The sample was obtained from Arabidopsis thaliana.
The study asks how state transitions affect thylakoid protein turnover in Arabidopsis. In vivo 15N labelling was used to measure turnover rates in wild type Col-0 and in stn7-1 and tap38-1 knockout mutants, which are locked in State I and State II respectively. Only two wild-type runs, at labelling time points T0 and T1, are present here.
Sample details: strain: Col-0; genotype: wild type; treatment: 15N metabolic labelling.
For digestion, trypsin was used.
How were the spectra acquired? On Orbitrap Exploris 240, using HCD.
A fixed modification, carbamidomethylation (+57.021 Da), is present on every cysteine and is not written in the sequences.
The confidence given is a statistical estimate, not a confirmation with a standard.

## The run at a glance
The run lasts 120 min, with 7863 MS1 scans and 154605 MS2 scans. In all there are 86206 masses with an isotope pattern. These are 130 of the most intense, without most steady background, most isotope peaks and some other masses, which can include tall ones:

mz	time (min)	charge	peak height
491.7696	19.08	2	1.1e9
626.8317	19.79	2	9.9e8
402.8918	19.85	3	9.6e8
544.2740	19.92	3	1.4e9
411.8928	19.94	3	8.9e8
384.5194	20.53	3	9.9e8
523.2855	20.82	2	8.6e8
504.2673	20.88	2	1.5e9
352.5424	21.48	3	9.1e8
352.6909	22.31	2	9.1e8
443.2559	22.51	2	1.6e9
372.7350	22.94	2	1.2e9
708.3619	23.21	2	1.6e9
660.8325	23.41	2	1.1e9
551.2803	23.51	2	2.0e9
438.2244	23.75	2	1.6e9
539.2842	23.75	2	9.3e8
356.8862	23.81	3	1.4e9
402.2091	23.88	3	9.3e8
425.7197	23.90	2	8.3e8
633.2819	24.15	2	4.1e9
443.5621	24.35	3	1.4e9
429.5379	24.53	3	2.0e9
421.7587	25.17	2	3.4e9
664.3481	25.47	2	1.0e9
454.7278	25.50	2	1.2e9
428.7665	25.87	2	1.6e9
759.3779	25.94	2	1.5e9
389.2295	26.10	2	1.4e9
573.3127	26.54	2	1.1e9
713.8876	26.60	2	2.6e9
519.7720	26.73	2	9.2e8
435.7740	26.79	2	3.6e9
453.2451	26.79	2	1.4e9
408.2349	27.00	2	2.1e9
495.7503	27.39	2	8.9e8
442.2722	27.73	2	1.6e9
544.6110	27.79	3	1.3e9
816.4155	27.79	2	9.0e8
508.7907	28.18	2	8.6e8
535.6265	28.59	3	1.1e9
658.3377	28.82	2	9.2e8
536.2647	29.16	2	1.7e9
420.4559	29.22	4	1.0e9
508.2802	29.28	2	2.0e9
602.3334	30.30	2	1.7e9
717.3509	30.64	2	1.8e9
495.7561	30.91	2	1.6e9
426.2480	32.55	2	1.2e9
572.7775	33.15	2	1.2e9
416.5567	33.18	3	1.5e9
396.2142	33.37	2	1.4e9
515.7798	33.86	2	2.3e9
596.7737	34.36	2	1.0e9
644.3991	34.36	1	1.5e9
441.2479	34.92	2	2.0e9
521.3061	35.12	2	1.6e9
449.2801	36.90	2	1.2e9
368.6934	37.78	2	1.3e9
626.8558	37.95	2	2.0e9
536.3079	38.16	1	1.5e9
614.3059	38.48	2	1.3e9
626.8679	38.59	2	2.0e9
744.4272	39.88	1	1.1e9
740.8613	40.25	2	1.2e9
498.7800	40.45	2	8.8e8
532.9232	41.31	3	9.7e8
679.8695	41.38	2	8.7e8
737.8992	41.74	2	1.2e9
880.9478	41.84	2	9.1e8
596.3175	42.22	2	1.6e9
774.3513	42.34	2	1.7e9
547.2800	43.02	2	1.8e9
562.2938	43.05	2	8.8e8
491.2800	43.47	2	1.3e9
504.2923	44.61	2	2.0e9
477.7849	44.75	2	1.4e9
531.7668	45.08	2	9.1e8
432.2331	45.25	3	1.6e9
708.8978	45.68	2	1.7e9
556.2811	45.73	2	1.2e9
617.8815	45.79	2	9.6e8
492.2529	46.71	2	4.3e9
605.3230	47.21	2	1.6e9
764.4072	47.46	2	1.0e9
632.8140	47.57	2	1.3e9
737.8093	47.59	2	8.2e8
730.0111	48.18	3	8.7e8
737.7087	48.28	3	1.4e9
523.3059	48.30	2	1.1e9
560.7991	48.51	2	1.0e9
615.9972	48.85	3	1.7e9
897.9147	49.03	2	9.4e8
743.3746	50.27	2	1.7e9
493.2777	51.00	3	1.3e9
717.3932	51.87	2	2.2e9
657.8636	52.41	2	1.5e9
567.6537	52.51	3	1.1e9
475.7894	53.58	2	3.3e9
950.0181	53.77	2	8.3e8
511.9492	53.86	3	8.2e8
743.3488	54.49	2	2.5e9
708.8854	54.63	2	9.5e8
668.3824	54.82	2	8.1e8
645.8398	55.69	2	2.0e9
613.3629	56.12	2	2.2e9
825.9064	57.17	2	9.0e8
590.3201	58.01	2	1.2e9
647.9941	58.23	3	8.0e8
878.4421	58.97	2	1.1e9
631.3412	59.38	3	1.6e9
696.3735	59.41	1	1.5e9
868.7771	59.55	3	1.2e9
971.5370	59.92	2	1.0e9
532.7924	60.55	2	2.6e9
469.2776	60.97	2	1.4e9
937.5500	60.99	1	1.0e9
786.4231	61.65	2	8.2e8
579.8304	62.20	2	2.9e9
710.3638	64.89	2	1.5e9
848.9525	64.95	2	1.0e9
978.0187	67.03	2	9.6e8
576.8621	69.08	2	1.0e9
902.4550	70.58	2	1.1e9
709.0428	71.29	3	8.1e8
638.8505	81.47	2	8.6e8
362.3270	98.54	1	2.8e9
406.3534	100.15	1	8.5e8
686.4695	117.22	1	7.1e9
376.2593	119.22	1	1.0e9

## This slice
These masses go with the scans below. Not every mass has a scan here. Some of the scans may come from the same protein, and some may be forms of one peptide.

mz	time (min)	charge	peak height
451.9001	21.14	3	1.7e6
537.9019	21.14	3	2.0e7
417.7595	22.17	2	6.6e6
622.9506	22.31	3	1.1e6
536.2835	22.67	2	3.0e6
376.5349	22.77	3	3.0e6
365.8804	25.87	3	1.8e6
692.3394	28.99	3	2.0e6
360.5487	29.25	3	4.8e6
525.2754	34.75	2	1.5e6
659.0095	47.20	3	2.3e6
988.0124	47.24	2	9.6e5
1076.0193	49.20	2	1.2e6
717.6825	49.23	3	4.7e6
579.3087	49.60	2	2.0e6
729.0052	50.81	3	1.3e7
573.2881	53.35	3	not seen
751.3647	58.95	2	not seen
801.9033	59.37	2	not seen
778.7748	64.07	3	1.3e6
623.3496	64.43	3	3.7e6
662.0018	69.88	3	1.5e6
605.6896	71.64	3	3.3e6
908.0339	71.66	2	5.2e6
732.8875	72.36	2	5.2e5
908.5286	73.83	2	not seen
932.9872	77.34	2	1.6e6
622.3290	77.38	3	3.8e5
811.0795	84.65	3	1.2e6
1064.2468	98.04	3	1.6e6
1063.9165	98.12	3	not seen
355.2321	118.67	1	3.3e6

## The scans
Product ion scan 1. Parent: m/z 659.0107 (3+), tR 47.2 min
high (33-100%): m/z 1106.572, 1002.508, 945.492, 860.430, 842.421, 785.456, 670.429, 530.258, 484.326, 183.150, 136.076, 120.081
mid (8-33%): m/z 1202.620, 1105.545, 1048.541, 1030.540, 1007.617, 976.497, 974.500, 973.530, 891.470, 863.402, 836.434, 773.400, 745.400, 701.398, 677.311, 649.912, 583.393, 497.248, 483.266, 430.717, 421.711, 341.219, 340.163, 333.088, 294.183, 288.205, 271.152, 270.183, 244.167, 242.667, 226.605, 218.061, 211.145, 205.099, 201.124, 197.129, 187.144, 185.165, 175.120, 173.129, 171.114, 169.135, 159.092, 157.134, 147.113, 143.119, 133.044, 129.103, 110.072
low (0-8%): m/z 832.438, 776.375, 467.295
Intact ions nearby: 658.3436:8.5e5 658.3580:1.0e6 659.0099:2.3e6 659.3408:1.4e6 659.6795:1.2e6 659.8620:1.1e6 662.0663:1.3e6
ID: RNPEYISLGCDSVPVLR, probability 99%
Source protein: Beta-amylase 3, chloroplastic (BAM3, O23553)
Matched peaks: y1 at 175.12 | y2 at 288.21 | y4 at 484.33 | y4^2 at 242.67 | y5 at 583.39 | y6 at 670.43 | y7 at 785.46 | y8 at 945.49 | y9 at 1002.51 | y11 at 1202.62 | b2 at 271.15 | b4 at 497.25 | b6 at 773.40 | b7 at 860.43 | b7^2 at 430.72 | b9 at 1030.54 | y4-17 at 467.30 | b7-18 at 842.42 | b7-18^2 at 421.71 | a6 at 745.40 | a7 at 832.44 | LG-28 internal at 143.12 | VP-28 internal at 169.14 | LG internal at 171.11 | IS-28 internal at 173.13 | VP internal at 197.13 | IS internal at 201.12 | GC internal at 218.06 | GCD internal at 333.09 | immonium C(cam) at 133.04 | immonium Y at 136.08

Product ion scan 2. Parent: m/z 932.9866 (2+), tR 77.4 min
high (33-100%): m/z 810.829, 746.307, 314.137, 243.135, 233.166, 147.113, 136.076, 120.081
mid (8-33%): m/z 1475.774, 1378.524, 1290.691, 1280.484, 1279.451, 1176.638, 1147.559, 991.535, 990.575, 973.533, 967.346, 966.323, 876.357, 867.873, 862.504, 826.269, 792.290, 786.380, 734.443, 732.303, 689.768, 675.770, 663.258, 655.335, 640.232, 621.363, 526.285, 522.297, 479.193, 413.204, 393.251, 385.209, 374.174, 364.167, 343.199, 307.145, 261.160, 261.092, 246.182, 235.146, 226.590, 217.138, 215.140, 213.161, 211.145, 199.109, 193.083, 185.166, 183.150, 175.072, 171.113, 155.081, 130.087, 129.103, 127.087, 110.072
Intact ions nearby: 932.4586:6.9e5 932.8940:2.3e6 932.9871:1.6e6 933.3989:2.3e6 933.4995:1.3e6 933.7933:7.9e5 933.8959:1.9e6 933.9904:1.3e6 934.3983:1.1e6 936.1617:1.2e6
ID: LFEGQNWQQLVEFVK, probability 99%
Source protein: Beta-amylase 3, chloroplastic (BAM3, O23553)
Matched peaks: y1 at 147.11 | y2 at 246.18 | y3 at 393.25 | y4 at 522.30 | y5 at 621.36 | y6 at 734.44 | y7 at 862.50 | y8 at 990.58 | y9 at 1176.64 | y10 at 1290.69 | y12 at 1475.77 | b2 at 261.16 | y1-18 at 129.10 | y1-17 at 130.09 | y8-17 at 973.53 | a2 at 233.17 | immonium F at 120.08

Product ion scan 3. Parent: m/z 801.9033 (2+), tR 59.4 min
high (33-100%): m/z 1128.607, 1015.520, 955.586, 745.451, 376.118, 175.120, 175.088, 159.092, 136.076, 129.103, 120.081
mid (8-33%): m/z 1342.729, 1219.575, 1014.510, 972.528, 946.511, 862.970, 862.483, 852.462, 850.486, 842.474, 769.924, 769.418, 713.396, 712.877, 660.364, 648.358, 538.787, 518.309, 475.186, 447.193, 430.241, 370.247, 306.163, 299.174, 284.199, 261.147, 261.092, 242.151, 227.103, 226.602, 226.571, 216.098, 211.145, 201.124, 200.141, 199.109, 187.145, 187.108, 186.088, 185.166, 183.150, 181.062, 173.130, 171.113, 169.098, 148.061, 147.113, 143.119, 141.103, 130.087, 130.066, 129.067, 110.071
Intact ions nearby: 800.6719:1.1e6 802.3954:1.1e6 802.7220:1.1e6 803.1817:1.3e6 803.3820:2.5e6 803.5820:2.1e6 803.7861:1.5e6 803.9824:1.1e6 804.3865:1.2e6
ID: MEDVIYSLNYSLR, probability 99%
Source protein: Expressed protein (At2g44640, O80503)
Matched peaks: y1 at 175.12 | y7 at 852.46 | y8 at 1015.52 | y9 at 1128.61 | b2 at 261.09 | b3 at 376.12 | b4 at 475.19 | a4 at 447.19 | immonium Y at 136.08

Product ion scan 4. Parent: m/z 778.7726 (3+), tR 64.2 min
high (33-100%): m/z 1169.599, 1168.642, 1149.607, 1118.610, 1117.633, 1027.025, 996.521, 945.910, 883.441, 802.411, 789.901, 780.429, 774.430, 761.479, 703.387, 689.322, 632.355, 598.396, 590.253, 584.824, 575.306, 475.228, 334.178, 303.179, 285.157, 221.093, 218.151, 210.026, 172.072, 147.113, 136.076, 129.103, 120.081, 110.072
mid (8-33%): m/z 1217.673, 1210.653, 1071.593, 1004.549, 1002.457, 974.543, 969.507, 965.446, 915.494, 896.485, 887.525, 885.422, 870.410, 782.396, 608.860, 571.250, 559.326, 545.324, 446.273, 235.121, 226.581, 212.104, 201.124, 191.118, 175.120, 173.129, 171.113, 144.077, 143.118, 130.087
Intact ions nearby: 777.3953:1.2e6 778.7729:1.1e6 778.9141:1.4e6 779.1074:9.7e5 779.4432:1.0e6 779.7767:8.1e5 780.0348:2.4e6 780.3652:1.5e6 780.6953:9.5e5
ID: LKEPHAAISGIVGSSLAAWITGR, probability 99%
Source protein: Expressed protein (At2g44640, O80503)
Matched peaks: y1 at 175.12 | y4 at 446.27 | y5 at 632.36 | y6 at 703.39 | y7 at 774.43 | y8 at 887.53 | y9 at 974.54 | y11 at 1118.61 | y12 at 1217.67 | b5^2 at 303.18 | b10 at 1004.55 | b11 at 1117.63 | b11^2 at 559.33 | b12^2 at 608.86 | b22-18^2 at 1071.59 | immonium H at 110.07

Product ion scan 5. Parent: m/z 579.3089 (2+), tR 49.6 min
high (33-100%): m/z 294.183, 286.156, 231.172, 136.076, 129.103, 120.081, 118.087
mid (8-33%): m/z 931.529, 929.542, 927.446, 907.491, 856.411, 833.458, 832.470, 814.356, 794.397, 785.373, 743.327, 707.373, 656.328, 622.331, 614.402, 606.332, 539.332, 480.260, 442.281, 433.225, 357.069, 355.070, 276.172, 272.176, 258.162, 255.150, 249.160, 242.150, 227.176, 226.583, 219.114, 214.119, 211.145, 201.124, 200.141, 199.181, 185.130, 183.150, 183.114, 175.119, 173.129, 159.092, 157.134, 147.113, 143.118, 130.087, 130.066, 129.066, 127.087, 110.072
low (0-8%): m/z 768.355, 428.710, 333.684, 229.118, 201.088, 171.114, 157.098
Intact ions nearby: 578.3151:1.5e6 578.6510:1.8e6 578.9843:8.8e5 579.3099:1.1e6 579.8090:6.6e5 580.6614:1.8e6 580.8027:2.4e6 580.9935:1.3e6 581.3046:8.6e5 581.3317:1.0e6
ID: IAENVEEAALV, probability 90%
Source protein: Beta-amylase 3, chloroplastic (BAM3, O23553)
Matched peaks: y1 at 118.09 | y2 at 231.17 | b2 at 185.13 | b6 at 656.33 | b7 at 785.37 | b8 at 856.41 | b9 at 927.45 | a2 at 157.13

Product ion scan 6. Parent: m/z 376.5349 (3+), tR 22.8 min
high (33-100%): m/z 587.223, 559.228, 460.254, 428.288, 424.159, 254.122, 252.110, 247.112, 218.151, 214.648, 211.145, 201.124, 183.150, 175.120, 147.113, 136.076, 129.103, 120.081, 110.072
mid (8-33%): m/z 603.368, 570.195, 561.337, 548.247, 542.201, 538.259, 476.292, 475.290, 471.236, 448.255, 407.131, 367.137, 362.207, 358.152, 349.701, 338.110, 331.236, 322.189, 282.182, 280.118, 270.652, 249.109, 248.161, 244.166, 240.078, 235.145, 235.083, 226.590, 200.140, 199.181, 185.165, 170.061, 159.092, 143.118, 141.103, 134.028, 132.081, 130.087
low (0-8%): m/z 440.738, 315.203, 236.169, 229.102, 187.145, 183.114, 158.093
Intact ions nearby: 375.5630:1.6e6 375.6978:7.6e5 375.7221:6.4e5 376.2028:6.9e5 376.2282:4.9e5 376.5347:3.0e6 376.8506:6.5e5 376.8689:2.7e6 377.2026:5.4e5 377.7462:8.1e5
ID: NHDGYLPIAK, probability 99%
Source protein: Beta-amylase 3, chloroplastic (BAM3, O23553)
Matched peaks: y1 at 147.11 | y2 at 218.15 | y3 at 331.24 | y4 at 428.29 | y4^2 at 214.65 | b2 at 252.11 | b3 at 367.14 | b4 at 424.16 | b5 at 587.22 | y1-18 at 129.10 | y1-17 at 130.09 | y2-18 at 200.14 | y2-17 at 201.12 | b2-17 at 235.08 | b4-17 at 407.13 | b5-17 at 570.20 | a5 at 559.23 | LP-28 internal at 183.15 | LP internal at 211.15 | PIA internal at 282.18 | immonium H at 110.07 | immonium Y at 136.08

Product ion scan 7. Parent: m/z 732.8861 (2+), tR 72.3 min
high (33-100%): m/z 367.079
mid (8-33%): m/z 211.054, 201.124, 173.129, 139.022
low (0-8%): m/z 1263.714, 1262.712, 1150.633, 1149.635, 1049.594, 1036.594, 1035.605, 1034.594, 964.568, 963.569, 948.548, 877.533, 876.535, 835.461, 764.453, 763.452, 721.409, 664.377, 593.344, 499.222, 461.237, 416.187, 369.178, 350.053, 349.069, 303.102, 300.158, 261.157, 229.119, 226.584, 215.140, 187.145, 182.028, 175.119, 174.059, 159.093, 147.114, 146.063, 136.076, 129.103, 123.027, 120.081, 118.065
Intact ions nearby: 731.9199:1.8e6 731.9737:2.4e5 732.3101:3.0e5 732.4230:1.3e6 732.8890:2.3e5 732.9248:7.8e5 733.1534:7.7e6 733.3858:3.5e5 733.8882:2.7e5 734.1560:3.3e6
ID: (ac)-MELTLNSSSSLIK, probability 90%
Source protein: Beta-amylase 3, chloroplastic (BAM3, O23553)
Matched peaks: y1 at 147.11 | y7 at 721.41 | y8 at 835.46 | y9 at 948.55 | y10 at 1049.59 | b1 at 174.06 | b2 at 303.10 | b3 at 416.19 | y1-18 at 129.10 | b4-18 at 499.22 | a1 at 146.06
Probably co-isolated: TVIDASLVAGFTIR (2+), giving y1 at 175.12 | b2 at 201.12 | y5 at 593.34 | y6 at 664.38 | y7 at 763.45 | y8 at 876.54 | y9 at 963.57 | y11 at 1149.64 | y12 at 1262.71

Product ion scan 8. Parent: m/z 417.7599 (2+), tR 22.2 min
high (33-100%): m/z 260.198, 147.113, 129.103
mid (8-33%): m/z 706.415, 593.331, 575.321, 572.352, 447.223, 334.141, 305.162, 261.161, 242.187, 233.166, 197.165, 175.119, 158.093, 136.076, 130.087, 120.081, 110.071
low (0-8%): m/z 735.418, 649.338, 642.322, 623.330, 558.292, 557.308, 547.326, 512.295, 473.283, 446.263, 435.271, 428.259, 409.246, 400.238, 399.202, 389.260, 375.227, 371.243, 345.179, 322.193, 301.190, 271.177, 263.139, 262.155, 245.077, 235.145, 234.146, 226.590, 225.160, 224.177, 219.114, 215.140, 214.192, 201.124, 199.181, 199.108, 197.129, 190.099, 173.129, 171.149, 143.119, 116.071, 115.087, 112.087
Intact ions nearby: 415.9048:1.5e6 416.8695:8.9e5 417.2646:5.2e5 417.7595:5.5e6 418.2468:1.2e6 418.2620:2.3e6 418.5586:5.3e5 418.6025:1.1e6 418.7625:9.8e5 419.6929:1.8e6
ID: KLFADIK, probability 99%
Source protein: Expressed protein (At2g44640, O80503)
Matched peaks: y1 at 147.11 | y2 at 260.20 | y3 at 375.23 | y4 at 446.26 | y5 at 593.33 | y6 at 706.42 | b2 at 242.19 | b3 at 389.26 | b5 at 575.32 | y1-18 at 129.10 | y1-17 at 130.09 | b2-18 at 224.18 | b2-17 at 225.16 | b3-18 at 371.24 | b5-18 at 557.31 | b5-17 at 558.29 | a2 at 214.19 | a5 at 547.33 | prec-17^2 at 409.25 | FA internal at 219.11 | LF-28 internal at 233.17 | LF internal at 261.16 | FAD internal at 334.14 | LFAD internal at 447.22 | immonium F at 120.08

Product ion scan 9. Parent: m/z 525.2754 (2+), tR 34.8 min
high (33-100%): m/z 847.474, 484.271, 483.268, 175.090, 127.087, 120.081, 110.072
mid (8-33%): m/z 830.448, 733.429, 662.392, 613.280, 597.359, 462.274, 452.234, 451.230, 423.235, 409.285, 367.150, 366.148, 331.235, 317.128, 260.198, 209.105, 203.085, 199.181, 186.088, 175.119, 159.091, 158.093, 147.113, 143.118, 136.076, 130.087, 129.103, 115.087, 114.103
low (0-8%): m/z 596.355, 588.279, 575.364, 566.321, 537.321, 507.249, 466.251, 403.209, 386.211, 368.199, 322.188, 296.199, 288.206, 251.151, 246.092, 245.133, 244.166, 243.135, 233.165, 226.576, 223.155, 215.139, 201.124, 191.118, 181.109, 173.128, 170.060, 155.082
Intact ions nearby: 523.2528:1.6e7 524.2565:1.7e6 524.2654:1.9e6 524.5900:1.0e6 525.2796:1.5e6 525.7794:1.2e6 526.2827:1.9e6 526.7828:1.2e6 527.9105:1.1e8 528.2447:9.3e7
ID: AMNASLMALK, probability 90%
Source protein: Beta-amylase 3, chloroplastic (BAM3, O23553)
Matched peaks: y1 at 147.11 | y2 at 260.20 | y3 at 331.24 | y4 at 462.27 | y5 at 575.36 | y6 at 662.39 | y7 at 733.43 | y8 at 847.47 | b2 at 203.09 | b3 at 317.13 | b6 at 588.28 | y1-18 at 129.10 | y1-17 at 130.09 | y8-17 at 830.45 | a2 at 175.09

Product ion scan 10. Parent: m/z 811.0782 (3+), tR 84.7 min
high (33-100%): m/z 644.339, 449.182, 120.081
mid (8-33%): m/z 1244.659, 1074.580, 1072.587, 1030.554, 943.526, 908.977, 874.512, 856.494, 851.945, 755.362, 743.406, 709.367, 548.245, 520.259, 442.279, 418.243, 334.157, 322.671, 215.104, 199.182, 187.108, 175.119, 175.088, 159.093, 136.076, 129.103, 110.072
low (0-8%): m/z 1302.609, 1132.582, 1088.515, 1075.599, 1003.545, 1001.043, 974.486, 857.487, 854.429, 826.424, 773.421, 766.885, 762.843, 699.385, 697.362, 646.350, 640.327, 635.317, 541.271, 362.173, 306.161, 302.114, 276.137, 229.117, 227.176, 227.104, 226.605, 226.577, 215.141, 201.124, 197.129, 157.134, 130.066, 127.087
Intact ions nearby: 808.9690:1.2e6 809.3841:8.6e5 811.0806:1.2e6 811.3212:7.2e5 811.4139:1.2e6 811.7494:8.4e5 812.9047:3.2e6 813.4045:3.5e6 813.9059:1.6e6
ID: FWDVPESLNVDVSSLVPESGVR, probability 99%
Source protein: Expressed protein (At2g44640, O80503)
Matched peaks: y1 at 175.12 | y4 at 418.24 | y6 at 644.34 | y6^2 at 322.67 | y7 at 743.41 | y8 at 856.49 | y9 at 943.53 | y10 at 1030.55 | y12 at 1244.66 | b2 at 334.16 | b3 at 449.18 | b4 at 548.25 | b9 at 1088.52 | b11 at 1302.61 | a2 at 306.16 | a4 at 520.26 | VS internal at 187.11 | VP internal at 197.13 | SL internal at 201.12 | DV internal at 215.10 | PE internal at 227.10 | WD internal at 302.11 | immonium F at 120.08 | immonium W at 159.09

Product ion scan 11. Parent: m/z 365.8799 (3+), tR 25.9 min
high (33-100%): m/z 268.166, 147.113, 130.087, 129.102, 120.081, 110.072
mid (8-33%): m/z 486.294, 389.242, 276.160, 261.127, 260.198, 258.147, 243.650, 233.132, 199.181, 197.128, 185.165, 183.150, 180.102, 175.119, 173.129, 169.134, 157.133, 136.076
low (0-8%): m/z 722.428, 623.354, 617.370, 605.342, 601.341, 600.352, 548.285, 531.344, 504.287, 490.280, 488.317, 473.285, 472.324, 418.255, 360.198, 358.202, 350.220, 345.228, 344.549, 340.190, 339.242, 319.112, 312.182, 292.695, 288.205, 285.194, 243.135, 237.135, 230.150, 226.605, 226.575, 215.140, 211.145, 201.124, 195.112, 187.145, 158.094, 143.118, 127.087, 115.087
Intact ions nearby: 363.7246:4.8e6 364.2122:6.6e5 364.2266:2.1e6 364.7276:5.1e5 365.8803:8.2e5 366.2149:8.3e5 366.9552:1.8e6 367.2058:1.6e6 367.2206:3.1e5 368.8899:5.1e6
ID: LM(ox)LVHPLEK, probability 99%
Source protein: Expressed protein (At2g44640, O80503)
Matched peaks: y1 at 147.11 | y2 at 276.16 | y3 at 389.24 | y4 at 486.29 | y4^2 at 243.65 | y5 at 623.35 | y5^2 at 312.18 | y6 at 722.43 | y7^2 at 418.26 | b2 at 261.13 | b4 at 473.29 | y1-18 at 129.10 | y1-17 at 130.09 | y2-18 at 258.15 | y5-18 at 605.34 | b2-64 at 197.13 | a2 at 233.13 | prec-64^3 at 344.55 | prec-17^3 at 360.20 | PLE internal at 340.19 | LVH internal at 350.22 | immonium H at 110.07

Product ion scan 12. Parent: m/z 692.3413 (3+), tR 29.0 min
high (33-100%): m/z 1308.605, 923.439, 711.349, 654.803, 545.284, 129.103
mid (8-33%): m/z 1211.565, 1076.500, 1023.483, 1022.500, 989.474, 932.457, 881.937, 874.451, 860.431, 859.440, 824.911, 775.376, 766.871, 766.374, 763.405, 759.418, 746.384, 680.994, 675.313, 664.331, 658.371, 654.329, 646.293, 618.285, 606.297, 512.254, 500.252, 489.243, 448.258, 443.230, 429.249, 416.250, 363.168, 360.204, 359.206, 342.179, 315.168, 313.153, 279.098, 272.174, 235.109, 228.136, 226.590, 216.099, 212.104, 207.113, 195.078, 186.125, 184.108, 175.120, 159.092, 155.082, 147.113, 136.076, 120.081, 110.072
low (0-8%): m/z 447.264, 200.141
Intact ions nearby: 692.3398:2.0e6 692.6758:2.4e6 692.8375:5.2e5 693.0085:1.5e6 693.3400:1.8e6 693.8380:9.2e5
ID: KLFHASSNNSDDTLWSPR, probability 99%
Source protein: Expressed protein (At2g44640, O80503)
Matched peaks: y1 at 175.12 | y2 at 272.17 | y3 at 359.21 | y4 at 545.28 | y5 at 658.37 | y6 at 759.42 | y7 at 874.45 | y8 at 989.47 | y9 at 1076.50 | b8^2 at 443.23 | b9^2 at 500.25 | y3-17 at 342.18 | b3-18^2 at 186.13 | immonium H at 110.07 | immonium F at 120.08 | immonium W at 159.09
Probably co-isolated: YAQVCVTM(ox)PTAK (2+), giving y1 at 147.11 | b2 at 235.11 | b3 at 363.17 | y4 at 416.25 | y7 at 763.41 | y8 at 923.44 | y9 at 1022.50

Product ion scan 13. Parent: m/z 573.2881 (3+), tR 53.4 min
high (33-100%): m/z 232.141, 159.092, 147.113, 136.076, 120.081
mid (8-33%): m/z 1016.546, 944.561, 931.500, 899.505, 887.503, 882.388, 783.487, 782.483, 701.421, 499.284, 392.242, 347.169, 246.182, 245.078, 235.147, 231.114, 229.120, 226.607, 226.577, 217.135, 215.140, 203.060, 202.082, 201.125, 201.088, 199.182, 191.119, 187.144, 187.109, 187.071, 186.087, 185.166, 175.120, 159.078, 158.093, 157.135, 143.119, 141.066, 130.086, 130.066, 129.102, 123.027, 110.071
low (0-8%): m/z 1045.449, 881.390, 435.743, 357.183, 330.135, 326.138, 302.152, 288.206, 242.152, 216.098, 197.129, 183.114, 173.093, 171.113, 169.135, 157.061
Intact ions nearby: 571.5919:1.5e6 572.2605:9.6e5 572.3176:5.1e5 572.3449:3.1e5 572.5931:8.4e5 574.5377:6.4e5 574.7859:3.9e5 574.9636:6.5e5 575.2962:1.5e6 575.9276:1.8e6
ID: ADISNAEEWDLQVVK at M+1, probability 85%; else ADISN(deam)AEEWDLQVVK, probability 5%
Source protein: Expressed protein (At2g44640, O80503)
Matched peaks, taking the likeliest candidate: y1 at 147.11 | y2 at 246.18 | y6 at 701.42 | y7 at 887.50 | y8 at 1016.55 | b2 at 187.07 | y1-18 at 129.10 | y1-17 at 130.09 | y7-17^2 at 435.74 | a2 at 159.08 | immonium W at 159.09

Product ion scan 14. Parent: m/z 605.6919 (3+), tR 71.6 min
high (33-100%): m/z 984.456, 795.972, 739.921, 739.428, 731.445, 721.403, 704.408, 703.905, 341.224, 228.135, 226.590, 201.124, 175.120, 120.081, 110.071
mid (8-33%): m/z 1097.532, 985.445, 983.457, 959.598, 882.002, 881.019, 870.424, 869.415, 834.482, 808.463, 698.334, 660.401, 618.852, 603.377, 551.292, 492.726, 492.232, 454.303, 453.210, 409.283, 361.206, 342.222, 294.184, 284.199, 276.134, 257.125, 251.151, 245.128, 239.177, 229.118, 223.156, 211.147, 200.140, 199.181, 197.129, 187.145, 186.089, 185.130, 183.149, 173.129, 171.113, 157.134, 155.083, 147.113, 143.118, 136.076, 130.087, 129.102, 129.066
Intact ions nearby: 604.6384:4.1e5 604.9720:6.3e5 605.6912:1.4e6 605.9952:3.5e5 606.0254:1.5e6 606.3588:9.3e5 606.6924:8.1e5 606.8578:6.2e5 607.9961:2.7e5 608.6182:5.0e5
ID: LNLIFQQQVAGPIVFK, probability 99%
Source protein: Expressed protein (At2g44640, O80503)
Matched peaks: y1 at 147.11 | y2 at 294.18 | y3^2 at 197.13 | y5 at 603.38 | y6 at 660.40 | y7 at 731.45 | b2 at 228.14 | b3 at 341.22 | b4 at 454.30 | y1-18 at 129.10 | y1-17 at 130.09 | a2 at 200.14 | immonium F at 120.08

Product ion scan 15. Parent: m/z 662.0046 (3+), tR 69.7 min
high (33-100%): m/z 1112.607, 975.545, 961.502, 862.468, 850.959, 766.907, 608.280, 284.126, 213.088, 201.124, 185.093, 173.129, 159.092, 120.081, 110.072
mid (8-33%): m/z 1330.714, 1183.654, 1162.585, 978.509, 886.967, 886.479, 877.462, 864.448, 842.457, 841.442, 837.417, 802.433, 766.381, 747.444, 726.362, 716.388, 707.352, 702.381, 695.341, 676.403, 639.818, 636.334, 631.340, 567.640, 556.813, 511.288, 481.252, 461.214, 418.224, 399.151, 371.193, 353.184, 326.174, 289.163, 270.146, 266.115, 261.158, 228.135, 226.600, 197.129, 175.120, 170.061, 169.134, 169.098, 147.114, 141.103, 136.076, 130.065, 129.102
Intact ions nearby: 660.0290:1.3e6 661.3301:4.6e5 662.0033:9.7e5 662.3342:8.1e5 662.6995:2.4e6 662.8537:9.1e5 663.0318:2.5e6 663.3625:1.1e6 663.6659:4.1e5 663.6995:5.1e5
ID: HDLTVEAAWPDLFLDNK, probability 99%
Source protein: Expressed protein (At2g44640, O80503)
Matched peaks: y1 at 147.11 | y2 at 261.16 | y5 at 636.33 | y7 at 864.45 | y8 at 961.50 | y8^2 at 481.25 | b6 at 695.34 | b7 at 766.38 | b8 at 837.42 | y1-18 at 129.10 | PDL internal at 326.17 | VEAA internal at 371.19 | immonium H at 110.07 | immonium F at 120.08 | immonium W at 159.09

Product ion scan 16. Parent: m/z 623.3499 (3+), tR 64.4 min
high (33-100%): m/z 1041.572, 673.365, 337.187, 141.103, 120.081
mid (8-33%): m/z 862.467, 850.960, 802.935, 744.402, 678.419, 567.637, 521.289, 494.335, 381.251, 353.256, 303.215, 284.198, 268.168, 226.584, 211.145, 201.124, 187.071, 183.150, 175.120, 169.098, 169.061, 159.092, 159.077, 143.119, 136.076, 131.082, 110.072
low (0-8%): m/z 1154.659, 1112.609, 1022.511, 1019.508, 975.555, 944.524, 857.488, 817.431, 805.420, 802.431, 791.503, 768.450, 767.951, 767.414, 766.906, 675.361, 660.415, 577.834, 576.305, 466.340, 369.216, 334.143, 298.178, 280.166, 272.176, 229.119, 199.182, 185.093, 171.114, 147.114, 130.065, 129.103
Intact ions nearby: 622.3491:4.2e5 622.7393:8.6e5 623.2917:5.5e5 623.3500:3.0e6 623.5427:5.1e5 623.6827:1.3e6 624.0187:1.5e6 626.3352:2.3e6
ID: EGFPLGIIPSLAPASDKR, probability 99%
Source protein: Expressed protein (At2g44640, O80503)
Matched peaks: y1 at 175.12 | y2 at 303.22 | y5 at 576.31 | y6 at 673.37 | y6^2 at 337.19 | y7 at 744.40 | y8 at 857.49 | y9 at 944.52 | y10 at 1041.57 | y10^2 at 521.29 | y11 at 1154.66 | y11^2 at 577.83 | y15^2 at 767.95 | b2 at 187.07 | b3 at 334.14 | b2-18 at 169.06 | a2 at 159.08 | AP-28 internal at 141.10 | LG-28 internal at 143.12 | AP internal at 169.10 | LG internal at 171.11 | PL-28 internal at 183.15 | PS internal at 185.09 | SL internal at 201.12 | PL internal at 211.15 | PLG internal at 268.17 | IPS-18 internal at 280.17 | LGI internal at 284.20 | IPS internal at 298.18 | PSLA internal at 369.22 | PLGI internal at 381.25 | PLGII internal at 494.34 | immonium F at 120.08 | y15^2 13C at 768.45

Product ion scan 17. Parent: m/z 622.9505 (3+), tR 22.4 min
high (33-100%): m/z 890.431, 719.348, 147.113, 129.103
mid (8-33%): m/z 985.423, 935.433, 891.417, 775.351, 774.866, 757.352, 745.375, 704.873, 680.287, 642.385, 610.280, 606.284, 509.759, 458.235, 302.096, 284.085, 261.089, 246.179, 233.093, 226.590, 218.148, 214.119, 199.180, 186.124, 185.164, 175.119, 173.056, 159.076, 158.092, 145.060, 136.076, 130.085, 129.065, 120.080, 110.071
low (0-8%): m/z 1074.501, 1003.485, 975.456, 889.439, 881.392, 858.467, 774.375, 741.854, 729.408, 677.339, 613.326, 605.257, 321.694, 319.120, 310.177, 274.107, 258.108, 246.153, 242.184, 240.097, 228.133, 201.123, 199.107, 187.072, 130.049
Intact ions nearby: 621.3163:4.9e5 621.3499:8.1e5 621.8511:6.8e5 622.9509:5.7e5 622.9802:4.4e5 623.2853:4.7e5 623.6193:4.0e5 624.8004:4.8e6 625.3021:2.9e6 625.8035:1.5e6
ID: DGEQPEHANCSPEGLVK, probability 99%
Source protein: Beta-amylase 3, chloroplastic (BAM3, O23553)
Matched peaks: y1 at 147.11 | y2 at 246.18 | y6 at 642.39 | y6^2 at 321.69 | y7 at 729.41 | y8 at 889.44 | y9 at 1003.49 | y11^2 at 606.28 | y13^2 at 719.35 | b2 at 173.06 | b3 at 302.10 | y1-18 at 129.10 | y1-17 at 130.09 | y14-18^2 at 774.38 | y14-17^2 at 774.87 | b3-18 at 284.09 | a2 at 145.06 | a3 at 274.11 | immonium H at 110.07

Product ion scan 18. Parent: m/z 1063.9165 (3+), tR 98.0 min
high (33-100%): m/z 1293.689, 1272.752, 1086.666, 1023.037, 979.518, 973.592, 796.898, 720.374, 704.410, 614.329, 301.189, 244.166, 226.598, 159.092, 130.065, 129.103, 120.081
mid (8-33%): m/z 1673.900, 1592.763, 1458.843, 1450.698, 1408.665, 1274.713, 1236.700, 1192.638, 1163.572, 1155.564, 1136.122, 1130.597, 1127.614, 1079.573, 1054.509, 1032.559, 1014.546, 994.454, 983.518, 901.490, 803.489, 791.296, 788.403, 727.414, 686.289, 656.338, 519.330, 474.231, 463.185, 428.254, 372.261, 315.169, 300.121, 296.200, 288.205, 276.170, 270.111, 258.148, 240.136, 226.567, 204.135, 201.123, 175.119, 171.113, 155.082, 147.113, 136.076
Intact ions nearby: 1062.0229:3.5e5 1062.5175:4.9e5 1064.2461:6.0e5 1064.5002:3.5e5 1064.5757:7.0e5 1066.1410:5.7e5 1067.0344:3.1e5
ID: LGSFSLNSLLLSPSSNNWWLGLVGQFKPK, probability 99%
Source protein: Expressed protein (At2g44640, O80503)
Matched peaks: y1 at 147.11 | y2 at 244.17 | y3 at 372.26 | y4 at 519.33 | y6 at 704.41 | y7 at 803.49 | y9 at 973.59 | y10 at 1086.67 | y11 at 1272.75 | y12 at 1458.84 | y17^2 at 979.52 | y18^2 at 1023.04 | y19^2 at 1079.57 | y20^2 at 1136.12 | b2 at 171.11 | b3 at 258.15 | b10 at 1032.56 | y1-18 at 129.10 | y20-17^2 at 1127.61 | b3-18 at 240.14 | b5-18 at 474.23 | b8-18 at 788.40 | b9-18 at 901.49 | SL internal at 201.12 | FK internal at 276.17 | SLN internal at 315.17 | LNSL internal at 428.25 | PSSNNW internal at 686.29 | immonium F at 120.08 | immonium W at 159.09

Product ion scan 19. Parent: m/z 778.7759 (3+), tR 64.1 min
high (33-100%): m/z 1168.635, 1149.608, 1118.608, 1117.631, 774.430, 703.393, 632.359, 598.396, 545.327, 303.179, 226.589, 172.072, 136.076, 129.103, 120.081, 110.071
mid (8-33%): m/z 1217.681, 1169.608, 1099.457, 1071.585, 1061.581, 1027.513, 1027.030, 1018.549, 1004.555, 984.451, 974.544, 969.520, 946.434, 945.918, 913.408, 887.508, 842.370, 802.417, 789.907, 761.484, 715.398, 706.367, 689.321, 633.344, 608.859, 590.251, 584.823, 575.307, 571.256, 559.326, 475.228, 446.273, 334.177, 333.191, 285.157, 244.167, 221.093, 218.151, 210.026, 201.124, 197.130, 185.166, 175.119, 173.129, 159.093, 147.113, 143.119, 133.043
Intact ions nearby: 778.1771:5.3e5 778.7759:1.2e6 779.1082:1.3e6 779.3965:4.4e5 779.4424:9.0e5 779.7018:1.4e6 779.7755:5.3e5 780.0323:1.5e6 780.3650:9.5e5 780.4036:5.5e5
Same precursor as scan 4 and at about the same time. Shared peaks include scan 4's y4, y5, y6, y7, y8, y9, y11 and y12.
ID: LKEPHAAISGIVGSSLAAWITGR, probability 98%
Source protein: Expressed protein (At2g44640, O80503)
Matched peaks: y1 at 175.12 | y3 at 333.19 | y4 at 446.27 | y5 at 632.36 | y6 at 703.39 | y7 at 774.43 | y8 at 887.51 | y9 at 974.54 | y10 at 1061.58 | y11 at 1118.61 | y12 at 1217.68 | b5^2 at 303.18 | b10 at 1004.56 | b11 at 1117.63 | b11^2 at 559.33 | b12^2 at 608.86 | b15-18^2 at 715.40 | b22-18^2 at 1071.59 | immonium H at 110.07 | immonium W at 159.09

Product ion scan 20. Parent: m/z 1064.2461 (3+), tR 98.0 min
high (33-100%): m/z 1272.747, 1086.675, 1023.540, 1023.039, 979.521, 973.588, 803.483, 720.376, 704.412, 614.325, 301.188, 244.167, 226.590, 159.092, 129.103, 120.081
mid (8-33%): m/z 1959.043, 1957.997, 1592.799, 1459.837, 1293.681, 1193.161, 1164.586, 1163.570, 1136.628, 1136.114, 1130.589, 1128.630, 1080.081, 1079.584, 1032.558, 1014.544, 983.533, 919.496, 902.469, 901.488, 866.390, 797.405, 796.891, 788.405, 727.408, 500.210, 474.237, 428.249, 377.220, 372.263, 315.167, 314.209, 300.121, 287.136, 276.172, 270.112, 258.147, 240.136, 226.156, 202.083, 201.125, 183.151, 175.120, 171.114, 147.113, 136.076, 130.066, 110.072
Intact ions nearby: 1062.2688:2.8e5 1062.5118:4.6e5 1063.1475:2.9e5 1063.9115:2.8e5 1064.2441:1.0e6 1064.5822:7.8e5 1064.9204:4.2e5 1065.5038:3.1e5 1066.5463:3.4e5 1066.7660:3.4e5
ID: LGSFSLNSLLLSPSSNNWWLGLVGQFKPK at M+1, probability 70%; else LGSFSLNSLLLSPSSN(deam)NWWLGLVGQFKPK, probability 5%
Source protein: Expressed protein (At2g44640, O80503), if the peptide is right
Matched peaks, taking the likeliest candidate: y1 at 147.11 | y2 at 244.17 | y3 at 372.26 | y6 at 704.41 | y7 at 803.48 | y9 at 973.59 | y10 at 1086.68 | y11 at 1272.75 | y17^2 at 979.52 | y18^2 at 1023.04 | y19^2 at 1079.58 | y20^2 at 1136.11 | b2 at 171.11 | b3 at 258.15 | b9 at 919.50 | y1-18 at 129.10 | y2-18 at 226.16 | b3-18 at 240.14 | b5-18 at 474.24 | b8-18 at 788.41 | b9-18 at 901.49 | b9-17 at 902.47 | b11-17 at 1128.63 | SL internal at 201.13 | NS internal at 202.08 | FK internal at 276.17 | SLL internal at 314.21 | SLN internal at 315.17 | LNSL internal at 428.25 | PSSNN internal at 500.21 | immonium F at 120.08 | immonium W at 159.09 | y18^2 13C at 1023.54 | y19^2 13C at 1080.08

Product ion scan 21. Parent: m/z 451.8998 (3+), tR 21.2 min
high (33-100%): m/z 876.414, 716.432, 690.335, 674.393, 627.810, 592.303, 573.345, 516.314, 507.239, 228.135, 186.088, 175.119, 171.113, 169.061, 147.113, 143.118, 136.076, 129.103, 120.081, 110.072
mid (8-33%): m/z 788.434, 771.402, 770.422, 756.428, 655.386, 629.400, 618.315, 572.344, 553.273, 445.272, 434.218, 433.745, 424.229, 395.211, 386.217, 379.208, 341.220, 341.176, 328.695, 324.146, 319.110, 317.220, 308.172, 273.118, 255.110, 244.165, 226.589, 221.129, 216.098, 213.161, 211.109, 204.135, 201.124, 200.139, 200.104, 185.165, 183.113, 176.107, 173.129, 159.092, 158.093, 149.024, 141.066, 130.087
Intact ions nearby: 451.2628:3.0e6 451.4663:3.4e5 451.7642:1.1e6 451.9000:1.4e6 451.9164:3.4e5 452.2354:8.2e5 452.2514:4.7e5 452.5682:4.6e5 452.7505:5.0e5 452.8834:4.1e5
ID: VAGIHWHYNTR, probability 99%
Source protein: Beta-amylase 3, chloroplastic (BAM3, O23553)
Matched peaks: y1 at 175.12 | y4 at 553.27 | y5 at 690.34 | y6 at 876.41 | y7^2 at 507.24 | y10^2 at 627.81 | b2 at 171.11 | b3 at 228.14 | b4 at 341.22 | y1-17 at 158.09 | a2 at 143.12 | a3 at 200.14 | GIH internal at 308.17 | AGIH internal at 379.21 | immonium H at 110.07 | immonium Y at 136.08 | immonium W at 159.09
Probably co-isolated: ANSLAQLGK (2+), giving y1 at 147.11 | b2 at 186.09 | y2 at 204.14 | b3 at 273.12 | y3 at 317.22 | y5 at 516.31 | y6 at 629.40 | y7 at 716.43

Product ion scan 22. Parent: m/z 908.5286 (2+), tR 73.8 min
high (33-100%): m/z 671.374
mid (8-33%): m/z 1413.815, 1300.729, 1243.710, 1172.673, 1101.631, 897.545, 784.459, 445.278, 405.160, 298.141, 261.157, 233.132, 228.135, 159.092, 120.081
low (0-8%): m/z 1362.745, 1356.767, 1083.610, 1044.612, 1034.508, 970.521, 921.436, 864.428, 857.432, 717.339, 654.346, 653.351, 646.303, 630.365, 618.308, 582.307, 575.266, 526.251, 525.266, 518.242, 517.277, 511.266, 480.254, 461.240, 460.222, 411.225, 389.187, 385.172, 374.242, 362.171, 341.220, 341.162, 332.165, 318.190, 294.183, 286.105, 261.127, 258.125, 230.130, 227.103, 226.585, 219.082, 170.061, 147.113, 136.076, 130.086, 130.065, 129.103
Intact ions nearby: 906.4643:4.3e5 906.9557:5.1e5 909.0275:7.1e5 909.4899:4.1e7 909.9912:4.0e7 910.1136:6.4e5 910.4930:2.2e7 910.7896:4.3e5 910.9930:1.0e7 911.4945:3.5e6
ID: LNLIFQQ(deam)QVAGPIVFK, probability 15%; else LNLIFQ(deam)QQVAGPIVFK, probability 15%; else LNLIFQQQ(deam)VAGPIVFK, probability 15%
Source protein: Expressed protein (At2g44640, O80503), if the peptide is right
Matched peaks, taking the likeliest candidate: y1 at 147.11 | y2 at 294.18 | y12 at 1362.75 | b2 at 228.14 | b3 at 341.22 | y1-18 at 129.10 | y1-17 at 130.09 | immonium F at 120.08

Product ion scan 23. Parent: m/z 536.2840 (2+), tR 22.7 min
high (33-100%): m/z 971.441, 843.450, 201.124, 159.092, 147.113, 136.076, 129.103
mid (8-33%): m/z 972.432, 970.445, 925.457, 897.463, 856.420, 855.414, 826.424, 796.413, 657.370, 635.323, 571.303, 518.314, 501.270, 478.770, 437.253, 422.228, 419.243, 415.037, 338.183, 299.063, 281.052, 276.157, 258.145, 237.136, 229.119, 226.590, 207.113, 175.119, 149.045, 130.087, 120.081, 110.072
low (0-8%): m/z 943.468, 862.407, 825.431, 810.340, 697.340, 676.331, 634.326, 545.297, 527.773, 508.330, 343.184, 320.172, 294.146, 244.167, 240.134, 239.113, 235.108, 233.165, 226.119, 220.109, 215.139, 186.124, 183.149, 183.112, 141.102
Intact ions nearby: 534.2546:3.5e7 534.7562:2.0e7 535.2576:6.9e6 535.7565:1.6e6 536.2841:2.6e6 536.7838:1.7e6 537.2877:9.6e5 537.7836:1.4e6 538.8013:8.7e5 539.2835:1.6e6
ID: DLWRPQEK, probability 99%
Source protein: Expressed protein (At2g44640, O80503)
Matched peaks: y1 at 147.11 | y2 at 276.16 | y4 at 501.27 | y5 at 657.37 | y6 at 843.45 | y6^2 at 422.23 | y7^2 at 478.77 | b2 at 229.12 | b4 at 571.30 | b6 at 796.41 | b7 at 925.46 | y1-18 at 129.10 | y1-17 at 130.09 | y2-18 at 258.15 | y6-17 at 826.42 | a2 at 201.12 | a7 at 897.46 | prec-17^2 at 527.77 | PQ internal at 226.12 | immonium W at 159.09

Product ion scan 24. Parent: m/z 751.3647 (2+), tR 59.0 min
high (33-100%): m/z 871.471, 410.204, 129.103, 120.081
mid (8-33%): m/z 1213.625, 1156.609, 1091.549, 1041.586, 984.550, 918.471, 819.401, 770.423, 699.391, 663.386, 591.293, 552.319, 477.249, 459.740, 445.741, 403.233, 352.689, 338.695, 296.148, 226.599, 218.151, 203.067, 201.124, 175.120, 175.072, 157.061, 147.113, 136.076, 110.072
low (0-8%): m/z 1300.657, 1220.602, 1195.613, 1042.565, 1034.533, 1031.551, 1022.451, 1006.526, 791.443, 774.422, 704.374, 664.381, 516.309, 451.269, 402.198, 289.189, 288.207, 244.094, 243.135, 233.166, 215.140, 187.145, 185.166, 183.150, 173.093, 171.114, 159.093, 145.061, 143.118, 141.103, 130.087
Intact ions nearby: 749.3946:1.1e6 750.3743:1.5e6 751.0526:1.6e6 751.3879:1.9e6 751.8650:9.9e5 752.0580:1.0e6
ID: SDSGNGLTAFTYLR, probability 90%
Source protein: Beta-amylase 3, chloroplastic (BAM3, O23553)
Matched peaks: y1 at 175.12 | y2 at 288.21 | y3 at 451.27 | y4 at 552.32 | y5 at 699.39 | y6 at 770.42 | y7 at 871.47 | y8 at 984.55 | y9 at 1041.59 | b2 at 203.07 | y11-17 at 1195.61 | a2 at 175.07 | immonium F at 120.08 | immonium Y at 136.08

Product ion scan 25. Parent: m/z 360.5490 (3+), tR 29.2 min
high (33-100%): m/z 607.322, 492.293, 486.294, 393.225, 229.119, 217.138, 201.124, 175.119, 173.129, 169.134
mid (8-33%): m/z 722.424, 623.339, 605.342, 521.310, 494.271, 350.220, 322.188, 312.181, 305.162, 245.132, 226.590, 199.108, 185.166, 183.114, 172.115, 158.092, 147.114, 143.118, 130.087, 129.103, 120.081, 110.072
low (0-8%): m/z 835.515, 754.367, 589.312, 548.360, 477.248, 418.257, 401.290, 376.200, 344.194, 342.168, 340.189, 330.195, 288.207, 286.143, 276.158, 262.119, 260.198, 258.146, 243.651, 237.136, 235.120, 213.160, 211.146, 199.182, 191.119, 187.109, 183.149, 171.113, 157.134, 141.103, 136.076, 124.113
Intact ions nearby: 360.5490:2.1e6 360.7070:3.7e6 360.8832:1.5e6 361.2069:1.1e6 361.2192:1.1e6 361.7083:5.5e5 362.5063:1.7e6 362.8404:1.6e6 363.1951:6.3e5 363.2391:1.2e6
Compared with scan 11, this peptide measures about 15.99 Da lighter. The peaks in common include that scan's y1, y2, y4, y4^2, y5^2, y6 and y7^2. Shifted by that mass: scan 11's b2 to 245.13.
ID: LMLVHPLEK, probability 99%
Source protein: Expressed protein (At2g44640, O80503)
Matched peaks: y1 at 147.11 | y2 at 276.16 | y4 at 486.29 | y4^2 at 243.65 | y5^2 at 312.18 | y6 at 722.42 | y7 at 835.52 | y7^2 at 418.26 | b2 at 245.13 | y1-18 at 129.10 | y1-17 at 130.09 | y2-18 at 258.15 | y5-18 at 605.34 | a2 at 217.14 | PLE internal at 340.19 | LVH internal at 350.22 | HPLE internal at 477.25 | immonium H at 110.07

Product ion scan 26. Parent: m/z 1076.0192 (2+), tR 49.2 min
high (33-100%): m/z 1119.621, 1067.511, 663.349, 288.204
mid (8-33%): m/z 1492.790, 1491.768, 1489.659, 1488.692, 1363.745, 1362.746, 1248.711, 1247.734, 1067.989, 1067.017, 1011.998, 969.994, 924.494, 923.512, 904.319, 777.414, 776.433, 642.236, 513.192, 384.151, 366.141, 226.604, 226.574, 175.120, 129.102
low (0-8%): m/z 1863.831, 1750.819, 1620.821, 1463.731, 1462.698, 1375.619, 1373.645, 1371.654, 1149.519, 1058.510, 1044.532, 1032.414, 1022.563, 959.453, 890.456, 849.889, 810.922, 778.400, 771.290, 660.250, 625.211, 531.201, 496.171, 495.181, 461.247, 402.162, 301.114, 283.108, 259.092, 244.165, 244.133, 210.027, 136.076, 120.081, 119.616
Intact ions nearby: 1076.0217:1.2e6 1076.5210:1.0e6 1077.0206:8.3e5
ID: EGNTEEEDKPVFLPYDLR, probability 99%
Source protein: Expressed protein (At2g44640, O80503)
Matched peaks: y1 at 175.12 | y2 at 288.20 | y5 at 663.35 | y6 at 776.43 | y7 at 923.51 | y8 at 1022.56 | y9 at 1119.62 | y10 at 1247.73 | y11 at 1362.75 | y12 at 1491.77 | y13 at 1620.82 | y13^2 at 810.92 | b3 at 301.11 | b4 at 402.16 | b5 at 531.20 | b6 at 660.25 | b8 at 904.32 | b9 at 1032.41 | b12 at 1375.62 | b13 at 1488.69 | b16 at 1863.83 | b3-18 at 283.11 | b4-18 at 384.15 | b5-18 at 513.19 | b6-18 at 642.24 | b7-18 at 771.29 | prec-18^2 at 1067.02 | prec-17^2 at 1067.51 | EE internal at 259.09 | immonium F at 120.08 | immonium Y at 136.08 | y11 13C at 1363.75

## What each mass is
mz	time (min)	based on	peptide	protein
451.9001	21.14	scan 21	VAGIHWHYNTR	BAM3
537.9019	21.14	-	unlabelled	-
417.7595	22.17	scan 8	KLFADIK	Expressed protein (O80503)
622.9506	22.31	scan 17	DGEQPEHANCSPEGLVK	BAM3
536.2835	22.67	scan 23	DLWRPQEK	Expressed protein (O80503)
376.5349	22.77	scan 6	NHDGYLPIAK	BAM3
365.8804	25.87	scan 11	LM(ox)LVHPLEK	Expressed protein (O80503)
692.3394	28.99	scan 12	KLFHASSNNSDDTLWSPR	Expressed protein (O80503)
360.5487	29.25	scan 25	LMLVHPLEK	Expressed protein (O80503)
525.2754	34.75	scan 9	AMNASLMALK	BAM3
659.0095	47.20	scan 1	RNPEYISLGCDSVPVLR	BAM3
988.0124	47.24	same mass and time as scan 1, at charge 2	RNPEYISLGCDSVPVLR	BAM3
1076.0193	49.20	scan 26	EGNTEEEDKPVFLPYDLR	Expressed protein (O80503)
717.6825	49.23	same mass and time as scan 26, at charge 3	EGNTEEEDKPVFLPYDLR	Expressed protein (O80503)
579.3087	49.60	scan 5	IAENVEEAALV	BAM3
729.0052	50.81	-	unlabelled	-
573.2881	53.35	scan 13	ADISNAEEWDLQVVK at M+1	Expressed protein (O80503)
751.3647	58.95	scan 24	SDSGNGLTAFTYLR	BAM3
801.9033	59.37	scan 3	MEDVIYSLNYSLR	Expressed protein (O80503)
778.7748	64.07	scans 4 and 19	LKEPHAAISGIVGSSLAAWITGR	Expressed protein (O80503)
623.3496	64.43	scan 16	EGFPLGIIPSLAPASDKR	Expressed protein (O80503)
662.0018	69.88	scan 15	HDLTVEAAWPDLFLDNK	Expressed protein (O80503)
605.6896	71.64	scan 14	LNLIFQQQVAGPIVFK	Expressed protein (O80503)
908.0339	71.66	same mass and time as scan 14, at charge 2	LNLIFQQQVAGPIVFK	Expressed protein (O80503)
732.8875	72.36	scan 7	(ac)-MELTLNSSSSLIK	BAM3
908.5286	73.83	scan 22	LNLIFQQ(deam)QVAGPIVFK (only a guess)	Expressed protein (O80503), if the peptide is right
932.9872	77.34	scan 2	LFEGQNWQQLVEFVK	BAM3
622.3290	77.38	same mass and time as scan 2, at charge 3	LFEGQNWQQLVEFVK	BAM3
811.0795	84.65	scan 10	FWDVPESLNVDVSSLVPESGVR	Expressed protein (O80503)
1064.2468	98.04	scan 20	LGSFSLNSLLLSPSSNNWWLGLVGQFKPK at M+1 (uncertain)	Expressed protein (O80503), if the peptide is right
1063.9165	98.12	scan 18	LGSFSLNSLLLSPSSNNWWLGLVGQFKPK	Expressed protein (O80503)
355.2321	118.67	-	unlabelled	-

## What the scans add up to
- Scans 1, 2, 5, 6, 7, 9, 17, 21 and 24: 9 peptides of Beta-amylase 3, chloroplastic (BAM3, O23553). These scans cover residues 1-13, 108-117, 204-220, 372-382, 397-406, 424-440, 476-489, 494-508 and 538-548 of its 548 residues.
- Scans 3, 4, 8, 10, 11, 12, 13, 14, 15, 16, 18, 19, 23, 25 and 26: 13 peptides of Expressed protein (At2g44640, O80503). These scans cover residues 56-124, 169-194, 197-218, 265-313, 367-400 and 412-424 of its 451 residues. Scans 20 and 22 may belong here too.